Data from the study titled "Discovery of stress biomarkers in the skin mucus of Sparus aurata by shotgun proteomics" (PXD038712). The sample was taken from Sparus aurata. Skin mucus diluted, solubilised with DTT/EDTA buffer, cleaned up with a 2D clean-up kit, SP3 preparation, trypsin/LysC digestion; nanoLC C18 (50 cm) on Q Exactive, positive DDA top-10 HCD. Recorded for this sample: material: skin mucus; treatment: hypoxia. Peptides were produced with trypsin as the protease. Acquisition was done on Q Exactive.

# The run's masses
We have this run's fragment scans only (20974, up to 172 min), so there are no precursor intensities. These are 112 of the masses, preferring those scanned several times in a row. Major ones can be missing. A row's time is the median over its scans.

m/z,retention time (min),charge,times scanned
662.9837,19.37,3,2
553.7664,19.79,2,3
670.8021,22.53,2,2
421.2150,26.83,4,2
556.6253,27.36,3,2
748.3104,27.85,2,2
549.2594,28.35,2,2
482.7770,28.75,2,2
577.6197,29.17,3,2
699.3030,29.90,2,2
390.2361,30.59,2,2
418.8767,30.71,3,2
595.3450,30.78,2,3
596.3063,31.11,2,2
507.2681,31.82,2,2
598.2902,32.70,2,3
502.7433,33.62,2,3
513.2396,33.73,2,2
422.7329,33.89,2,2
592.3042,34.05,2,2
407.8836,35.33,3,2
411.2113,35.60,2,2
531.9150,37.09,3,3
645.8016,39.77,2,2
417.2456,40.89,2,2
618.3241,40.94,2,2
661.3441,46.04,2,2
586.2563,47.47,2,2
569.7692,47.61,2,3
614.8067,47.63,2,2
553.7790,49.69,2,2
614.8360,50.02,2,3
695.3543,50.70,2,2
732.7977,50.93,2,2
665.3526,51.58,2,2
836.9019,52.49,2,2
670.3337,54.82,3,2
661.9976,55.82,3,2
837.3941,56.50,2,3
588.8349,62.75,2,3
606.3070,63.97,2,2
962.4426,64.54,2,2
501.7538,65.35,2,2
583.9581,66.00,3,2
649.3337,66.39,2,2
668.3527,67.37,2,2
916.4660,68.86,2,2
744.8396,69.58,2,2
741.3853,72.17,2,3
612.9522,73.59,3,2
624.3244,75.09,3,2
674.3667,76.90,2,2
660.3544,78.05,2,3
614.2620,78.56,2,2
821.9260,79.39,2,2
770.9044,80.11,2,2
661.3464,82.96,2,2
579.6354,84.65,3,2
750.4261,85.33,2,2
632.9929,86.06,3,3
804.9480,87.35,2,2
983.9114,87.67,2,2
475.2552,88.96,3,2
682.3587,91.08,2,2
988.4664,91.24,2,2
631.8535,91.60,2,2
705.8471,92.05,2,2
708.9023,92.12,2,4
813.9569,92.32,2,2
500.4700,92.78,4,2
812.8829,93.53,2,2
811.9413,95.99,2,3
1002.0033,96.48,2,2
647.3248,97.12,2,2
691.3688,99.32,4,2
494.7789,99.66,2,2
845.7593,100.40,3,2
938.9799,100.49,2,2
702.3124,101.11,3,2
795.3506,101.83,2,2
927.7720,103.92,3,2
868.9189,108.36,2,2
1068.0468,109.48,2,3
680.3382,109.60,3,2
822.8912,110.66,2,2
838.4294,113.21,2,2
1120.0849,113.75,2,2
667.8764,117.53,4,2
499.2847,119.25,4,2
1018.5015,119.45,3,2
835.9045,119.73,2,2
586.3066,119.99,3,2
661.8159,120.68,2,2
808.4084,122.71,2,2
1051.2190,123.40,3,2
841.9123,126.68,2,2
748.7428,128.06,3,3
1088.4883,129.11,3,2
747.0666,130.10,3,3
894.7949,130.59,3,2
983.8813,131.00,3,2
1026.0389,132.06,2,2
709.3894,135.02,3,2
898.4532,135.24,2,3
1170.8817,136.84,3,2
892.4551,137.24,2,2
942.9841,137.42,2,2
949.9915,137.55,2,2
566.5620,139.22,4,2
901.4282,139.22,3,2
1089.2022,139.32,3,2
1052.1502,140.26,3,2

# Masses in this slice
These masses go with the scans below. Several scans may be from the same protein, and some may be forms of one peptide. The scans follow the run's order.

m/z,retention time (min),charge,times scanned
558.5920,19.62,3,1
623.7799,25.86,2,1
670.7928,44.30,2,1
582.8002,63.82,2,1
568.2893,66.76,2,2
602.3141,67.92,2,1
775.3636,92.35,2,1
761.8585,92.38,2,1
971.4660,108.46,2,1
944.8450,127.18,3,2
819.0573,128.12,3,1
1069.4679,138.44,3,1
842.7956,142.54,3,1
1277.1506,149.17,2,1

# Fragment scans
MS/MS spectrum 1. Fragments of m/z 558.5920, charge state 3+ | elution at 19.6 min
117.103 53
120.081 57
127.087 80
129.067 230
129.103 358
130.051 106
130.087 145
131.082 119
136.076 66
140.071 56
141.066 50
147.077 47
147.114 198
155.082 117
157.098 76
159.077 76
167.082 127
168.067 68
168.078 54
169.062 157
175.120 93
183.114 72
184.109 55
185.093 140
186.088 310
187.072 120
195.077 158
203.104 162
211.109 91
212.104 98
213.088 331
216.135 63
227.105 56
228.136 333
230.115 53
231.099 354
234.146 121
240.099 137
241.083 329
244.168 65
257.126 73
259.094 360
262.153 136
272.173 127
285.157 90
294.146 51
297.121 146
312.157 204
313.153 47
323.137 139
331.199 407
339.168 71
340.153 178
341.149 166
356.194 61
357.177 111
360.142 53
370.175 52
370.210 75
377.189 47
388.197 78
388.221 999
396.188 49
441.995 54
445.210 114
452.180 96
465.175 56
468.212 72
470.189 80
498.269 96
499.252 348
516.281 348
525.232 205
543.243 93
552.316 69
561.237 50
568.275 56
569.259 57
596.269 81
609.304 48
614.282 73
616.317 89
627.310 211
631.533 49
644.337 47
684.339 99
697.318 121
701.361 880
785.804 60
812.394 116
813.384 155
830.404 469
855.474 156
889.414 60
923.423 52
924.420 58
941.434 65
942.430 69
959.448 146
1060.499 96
Candidate sequences:
- EEVQGATEEGQQGPSK (prob. 99%)
Fragment annotation: {"y4": 388.221, "y7": 701.361, "y8": 830.404, "y3": 331.199, "b2": 259.094, "y1-H2O": 129.103, "a2": 231.099, "y5-NH3": 499.252, "y5": 516.281, "internal-VQ": 228.136, "b2-H2O": 241.083, "internal-QG": 186.088, "internal-GA": 129.067, "y6-NH3": 627.310, "b5-H2O": 525.232, "y1": 147.114, "b3-H2O": 340.153, "internal-EG-H2O": 169.062, "y8-NH3": 813.384, "y9": 959.448, "y1-NH3": 130.087, "internal-PS": 185.093, "internal-PS-H2O": 167.082, "y2": 234.146, "b7-H2O": 697.318, "internal-EG": 187.072, "internal-GP": 155.082, "y8-H2O": 812.394, "internal-EVQ": 357.177, "y7-NH3": 684.339, "internal-GAT-H2O": 212.104, "y5-H2O": 498.269, "y10": 1060.499, "b5": 543.243, "internal-VQG": 285.157, "b6-H2O": 596.269, "internal-GP-CO": 127.087, "internal-EG-CO": 159.077, "y3-H2O^2": 157.098, "y4-H2O": 370.210, "internal-QQ": 257.126, "b6": 614.282, "b4-H2O": 468.212, "internal-EVQ-H2O": 339.168, "y9-H2O+i": 942.430, "y9-H2O": 941.434, "y2-H2O": 216.135, "internal-VQGA": 356.194, "internal-GAT": 230.115, "internal-TEE": 360.142, "internal-QGPS": 370.175, "y6": 644.337}

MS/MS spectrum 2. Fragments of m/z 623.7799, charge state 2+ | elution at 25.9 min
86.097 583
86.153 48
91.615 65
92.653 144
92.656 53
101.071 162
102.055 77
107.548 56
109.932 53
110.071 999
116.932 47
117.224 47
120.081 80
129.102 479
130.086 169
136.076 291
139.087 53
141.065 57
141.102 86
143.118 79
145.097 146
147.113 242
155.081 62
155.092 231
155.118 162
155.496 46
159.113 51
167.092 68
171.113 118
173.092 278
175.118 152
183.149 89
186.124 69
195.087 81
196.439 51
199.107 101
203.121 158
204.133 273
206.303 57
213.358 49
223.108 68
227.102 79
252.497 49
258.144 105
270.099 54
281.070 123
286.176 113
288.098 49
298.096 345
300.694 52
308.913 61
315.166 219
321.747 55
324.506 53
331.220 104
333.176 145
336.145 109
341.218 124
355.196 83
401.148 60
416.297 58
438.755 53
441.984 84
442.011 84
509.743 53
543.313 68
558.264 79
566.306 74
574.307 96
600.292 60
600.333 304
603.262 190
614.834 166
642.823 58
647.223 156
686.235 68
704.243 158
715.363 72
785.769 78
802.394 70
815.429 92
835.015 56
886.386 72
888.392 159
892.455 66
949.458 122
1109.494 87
Candidate sequences:
- HC[Carbamidomethyl]FSN[Deamidated]GPIEGK (prob. 99%)
Fragment annotation: {"H immonium": 110.071, "L/I immonium": 86.097, "y1-H2O": 129.102, "b2": 298.096, "y6": 600.333, "y2": 204.133, "y1": 147.113, "y3-H2O": 315.166, "y1-NH3": 130.086, "b6": 704.243, "b5": 647.223, "y3": 333.176, "y9": 949.458, "y10": 1109.494, "F immonium": 120.081, "E immonium": 102.055, "y7": 715.363, "y8": 802.394, "y2-H2O": 186.124, "y5": 543.313, "b6-H2O": 686.235, "b7^2": 401.148, "a2": 270.099}

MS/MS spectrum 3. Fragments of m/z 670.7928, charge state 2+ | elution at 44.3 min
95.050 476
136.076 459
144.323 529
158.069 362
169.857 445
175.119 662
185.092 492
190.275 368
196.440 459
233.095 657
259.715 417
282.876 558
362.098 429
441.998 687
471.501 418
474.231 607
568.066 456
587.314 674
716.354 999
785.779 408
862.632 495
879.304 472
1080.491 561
Candidate sequences:
- EMNSYEISPDR (prob. 99%)
Fragment annotation: {"y6": 716.354, "y5": 587.314, "y1": 175.119, "a2": 233.095, "y4": 474.231, "y9": 1080.491, "Y immonium": 136.076}

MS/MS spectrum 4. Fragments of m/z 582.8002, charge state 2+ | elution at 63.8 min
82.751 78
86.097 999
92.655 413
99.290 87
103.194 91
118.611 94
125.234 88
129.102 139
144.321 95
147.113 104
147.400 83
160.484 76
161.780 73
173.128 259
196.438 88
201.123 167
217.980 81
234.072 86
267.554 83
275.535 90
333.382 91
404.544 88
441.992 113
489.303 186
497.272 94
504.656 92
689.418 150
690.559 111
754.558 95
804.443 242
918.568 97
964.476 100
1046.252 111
Candidate sequences:
- ISC[Carbamidomethyl]DSLASALK (prob. 99%)
Fragment annotation: {"L/I immonium": 86.097, "a2": 173.128, "y8": 804.443, "y5": 489.303, "b2": 201.123, "y7": 689.418, "y1-H2O": 129.102, "y1": 147.113, "y9": 964.476}

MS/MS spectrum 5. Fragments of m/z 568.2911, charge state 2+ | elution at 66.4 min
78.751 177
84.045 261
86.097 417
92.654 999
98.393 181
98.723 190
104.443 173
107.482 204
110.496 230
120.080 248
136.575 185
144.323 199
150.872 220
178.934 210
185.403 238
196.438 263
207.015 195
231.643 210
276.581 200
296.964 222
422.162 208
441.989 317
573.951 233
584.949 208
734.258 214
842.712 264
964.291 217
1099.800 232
Candidate sequences: unknown

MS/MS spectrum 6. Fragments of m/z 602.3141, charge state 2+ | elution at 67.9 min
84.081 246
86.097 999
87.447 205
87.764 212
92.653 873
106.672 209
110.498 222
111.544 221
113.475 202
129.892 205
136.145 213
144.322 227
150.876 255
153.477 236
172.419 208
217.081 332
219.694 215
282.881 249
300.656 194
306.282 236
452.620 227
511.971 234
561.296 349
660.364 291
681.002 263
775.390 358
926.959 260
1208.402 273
Candidate sequences:
- ESIVDVEASVR (prob. 90%)
Fragment annotation: {"L/I immonium": 86.097, "y7": 775.390, "y5": 561.296, "b2": 217.081, "y6": 660.364}

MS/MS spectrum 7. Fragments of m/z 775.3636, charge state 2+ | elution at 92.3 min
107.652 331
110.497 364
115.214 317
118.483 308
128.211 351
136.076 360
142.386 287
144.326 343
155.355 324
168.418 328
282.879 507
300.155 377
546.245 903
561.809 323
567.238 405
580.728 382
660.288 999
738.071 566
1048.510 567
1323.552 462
Candidate sequences:
- LLC[Carbamidomethyl]DFLQNPNC[Carbamidomethyl]R (prob. 90%)
Fragment annotation: {"y5": 660.288, "y4": 546.245, "y8": 1048.510, "y10": 1323.552}

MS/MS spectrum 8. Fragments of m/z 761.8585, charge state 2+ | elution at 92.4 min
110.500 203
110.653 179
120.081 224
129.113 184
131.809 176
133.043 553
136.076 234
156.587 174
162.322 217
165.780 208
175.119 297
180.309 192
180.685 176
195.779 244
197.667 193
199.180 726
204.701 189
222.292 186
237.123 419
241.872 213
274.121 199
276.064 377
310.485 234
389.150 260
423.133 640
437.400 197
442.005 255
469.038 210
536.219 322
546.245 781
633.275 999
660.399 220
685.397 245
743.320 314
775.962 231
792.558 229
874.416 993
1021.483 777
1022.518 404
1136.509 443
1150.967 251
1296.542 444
Candidate sequences:
- LLC[Carbamidomethyl]DFLQSPNC[Carbamidomethyl]R (prob. 99%)
Fragment annotation: {"y5": 633.275, "y7": 874.416, "y4": 546.245, "y8": 1021.483, "a2": 199.180, "internal-C[Carbamidomethyl]DF": 423.133, "C(cam) immonium": 133.043, "y10": 1296.542, "y9": 1136.509, "internal-C[Carbamidomethyl]D": 276.064, "internal-LC[Carbamidomethyl]DF": 536.219, "y6-H2O": 743.320, "y1": 175.119, "internal-LC[Carbamidomethyl]D": 389.150, "F immonium": 120.081, "internal-LC[Carbamidomethyl]": 274.121, "R immonium": 129.113}

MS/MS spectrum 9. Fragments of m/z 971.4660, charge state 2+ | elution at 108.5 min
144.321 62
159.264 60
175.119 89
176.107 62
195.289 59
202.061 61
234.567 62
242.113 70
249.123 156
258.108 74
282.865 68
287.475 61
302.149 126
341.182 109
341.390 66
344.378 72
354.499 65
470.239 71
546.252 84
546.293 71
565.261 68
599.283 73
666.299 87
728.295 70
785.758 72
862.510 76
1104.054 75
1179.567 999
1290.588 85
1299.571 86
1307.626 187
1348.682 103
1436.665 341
Candidate sequences:
- FTASVEQPMTALTVC[Carbamidomethyl]MR (prob. 90%)
Fragment annotation: {"y10": 1179.567, "y12": 1436.665, "y11": 1307.626, "b2": 249.123, "b3-H2O": 302.149, "y1": 175.119, "y5": 666.299, "y11-NH3": 1290.588, "internal-EQ": 258.108, "y4": 565.261}

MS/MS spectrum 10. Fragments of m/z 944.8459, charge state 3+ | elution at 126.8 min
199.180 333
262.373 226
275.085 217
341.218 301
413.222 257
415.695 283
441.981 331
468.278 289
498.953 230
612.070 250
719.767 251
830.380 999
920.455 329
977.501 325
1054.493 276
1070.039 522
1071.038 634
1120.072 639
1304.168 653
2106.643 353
Candidate sequences:
- LLPSALVWITSRPAAANQIPPSC[Carbamidomethyl]VDR (prob. 60%)
Fragment annotation: {"y7": 830.380, "y19^2": 1070.039, "a2": 199.180, "y17^2": 920.455, "internal-PSALV": 468.278, "y7^2": 415.695, "y9-NH3": 1054.493}

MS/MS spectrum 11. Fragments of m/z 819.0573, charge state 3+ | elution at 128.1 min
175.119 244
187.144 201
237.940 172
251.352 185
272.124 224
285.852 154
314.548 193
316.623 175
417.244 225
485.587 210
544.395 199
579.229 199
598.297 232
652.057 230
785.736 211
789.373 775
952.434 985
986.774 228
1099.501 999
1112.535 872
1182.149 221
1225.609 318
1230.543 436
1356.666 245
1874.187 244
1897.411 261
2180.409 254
Candidate sequences:
- LAFEHLETGNIMFYQEDLER (prob. 90%)
Fragment annotation: {"y8": 1099.501, "y7": 952.434, "b10": 1112.535, "y6": 789.373, "y9": 1230.543, "b11": 1225.609, "b12": 1356.666, "y1": 175.119, "b5": 598.297, "y3": 417.244}

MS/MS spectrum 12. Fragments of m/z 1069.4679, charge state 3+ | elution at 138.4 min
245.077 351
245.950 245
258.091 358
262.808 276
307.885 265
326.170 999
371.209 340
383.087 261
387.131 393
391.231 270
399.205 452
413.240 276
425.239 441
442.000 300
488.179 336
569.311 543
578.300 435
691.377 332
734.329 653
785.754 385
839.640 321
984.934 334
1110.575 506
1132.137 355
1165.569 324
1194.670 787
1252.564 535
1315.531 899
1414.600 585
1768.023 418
Candidate sequences:
- APMVAVEEEDDEVPDLVENFDEASKDEAN (prob. 60%)
Fragment annotation: {"internal-EVP": 326.170, "b12": 1315.531, "y7": 734.329, "b13": 1414.600, "b6": 569.311, "b4": 399.205, "internal-VPDL": 425.239, "a4": 371.209}

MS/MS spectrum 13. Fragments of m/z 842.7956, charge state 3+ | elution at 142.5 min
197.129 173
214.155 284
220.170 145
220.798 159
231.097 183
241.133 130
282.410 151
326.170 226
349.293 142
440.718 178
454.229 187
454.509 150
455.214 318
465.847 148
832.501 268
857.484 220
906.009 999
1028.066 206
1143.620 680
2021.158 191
Candidate sequences:
- QLTEMLPGILNQLGADSLTSLRR (prob. 60%)
Fragment annotation: {"y17^2": 906.009, "b4-NH3": 455.214, "a2": 214.155, "y7": 832.501, "b3-NH3": 326.170, "y16^2": 857.484, "y19^2": 1028.066, "b4-H2O": 454.229, "internal-TE": 231.097}

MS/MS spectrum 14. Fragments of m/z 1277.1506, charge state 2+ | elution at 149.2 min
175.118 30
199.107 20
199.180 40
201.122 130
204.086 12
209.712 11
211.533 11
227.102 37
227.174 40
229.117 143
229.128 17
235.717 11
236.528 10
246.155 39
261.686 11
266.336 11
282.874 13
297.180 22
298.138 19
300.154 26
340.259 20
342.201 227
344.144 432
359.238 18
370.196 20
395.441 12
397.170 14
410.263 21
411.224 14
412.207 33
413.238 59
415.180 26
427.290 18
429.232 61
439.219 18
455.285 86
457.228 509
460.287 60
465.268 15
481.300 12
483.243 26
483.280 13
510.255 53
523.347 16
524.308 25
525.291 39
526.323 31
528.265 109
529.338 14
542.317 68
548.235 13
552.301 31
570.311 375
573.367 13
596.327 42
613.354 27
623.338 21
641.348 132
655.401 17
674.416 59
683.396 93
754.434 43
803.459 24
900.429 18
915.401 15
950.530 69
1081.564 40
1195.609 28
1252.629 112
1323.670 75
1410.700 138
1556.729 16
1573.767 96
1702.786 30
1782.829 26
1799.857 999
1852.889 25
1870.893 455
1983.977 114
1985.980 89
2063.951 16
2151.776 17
Candidate sequences:
- DIDLLIAPEYSAGNMFETLTLAR (prob. 99%)
Fragment annotation: {"y16": 1799.857, "b4": 457.228, "y17": 1870.893, "b3": 344.144, "b5": 570.311, "internal-IDL": 342.201, "b2": 229.117, "y13": 1410.700, "a2": 201.122, "y18": 1983.977, "y11": 1252.629, "y14": 1573.767, "b6": 683.396, "internal-IDLL": 455.285, "y12": 1323.670, "y8": 950.530, "a5": 542.317, "a4": 429.232, "y4": 460.287, "y6": 674.416, "b7": 754.434, "internal-LL-CO": 199.180, "internal-LL": 227.174, "y9": 1081.564, "y2": 246.155, "internal-PE": 227.102, "b5-H2O": 552.301, "y1": 175.118, "y10": 1195.609, "y16-NH3": 1782.829, "y17-H2O": 1852.889, "y7": 803.459, "internal-LLI": 340.259, "internal-PE-CO": 199.107, "internal-APE": 298.138, "y16^2": 900.429, "y3": 359.238, "b4-H2O": 439.219, "a6": 655.401, "y2-NH3": 229.128, "y14-NH3": 1556.729, "internal-IAPE": 411.224, "internal-PEYSA": 548.235, "y5": 573.367}

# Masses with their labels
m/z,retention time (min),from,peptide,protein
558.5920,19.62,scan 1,EEVQGATEEGQQGPSK,DARS1
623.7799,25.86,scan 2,HC[Carbamidomethyl]FSN[Deamidated]GPIEGK,Cytosolic phospholipase A2 gamma-like (A0A671V3Z8)
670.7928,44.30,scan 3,EMNSYEISPDR,a variant or close relative of NACHT domain-containing protein (A0A671XAQ4)
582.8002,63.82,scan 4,ISC[Carbamidomethyl]DSLASALK,NACHT domain-containing protein (A0A671XAQ4)
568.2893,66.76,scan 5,unlabelled,-
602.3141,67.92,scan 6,ESIVDVEASVR,DARS1
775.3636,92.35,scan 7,LLC[Carbamidomethyl]DFLQNPNC[Carbamidomethyl]R,a variant or close relative of NACHT domain-containing protein (A0A671XAQ4)
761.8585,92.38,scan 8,LLC[Carbamidomethyl]DFLQSPNC[Carbamidomethyl]R,NACHT domain-containing protein (A0A671XAQ4)
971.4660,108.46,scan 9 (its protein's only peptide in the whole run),FTASVEQPMTALTVC[Carbamidomethyl]MR,Pentraxin family member (A0A671V938) (rests on one peptide)
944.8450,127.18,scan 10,LLPSALVWITSRPAAANQIPPSC[Carbamidomethyl]VDR (uncertain),"NACHT domain-containing protein (A0A671XAQ4), if the peptide is right"
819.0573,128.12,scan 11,LAFEHLETGNIMFYQEDLER,NACHT domain-containing protein (A0A671XAQ4)
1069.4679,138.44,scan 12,APMVAVEEEDDEVPDLVENFDEASKDEAN (uncertain),"a variant or close relative of BTF3, if the peptide is right"
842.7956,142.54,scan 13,QLTEMLPGILNQLGADSLTSLRR (uncertain),"BTF3, if the peptide is right"
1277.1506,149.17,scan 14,DIDLLIAPEYSAGNMFETLTLAR,Cytosolic phospholipase A2 gamma-like (A0A671V3Z8)

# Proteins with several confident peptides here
- Scans 1 and 6: 2 peptides of Aspartate--tRNA ligase, cytoplasmic (DARS1, A0A671XKG4). These scans cover residues 4-19 and 141-151 of its 531 residues.
- Scans 2 and 14: 2 peptides of Cytosolic phospholipase A2 gamma-like (LOC115595921, A0A671V3Z8). These scans cover residues 212-222 and 449-471 of its 577 residues.
- Scans 3, 4, 7, 8 and 11: 5 peptides of NACHT domain-containing protein (A0A671XAQ4) or of its close relatives. Scan 10 may belong here too.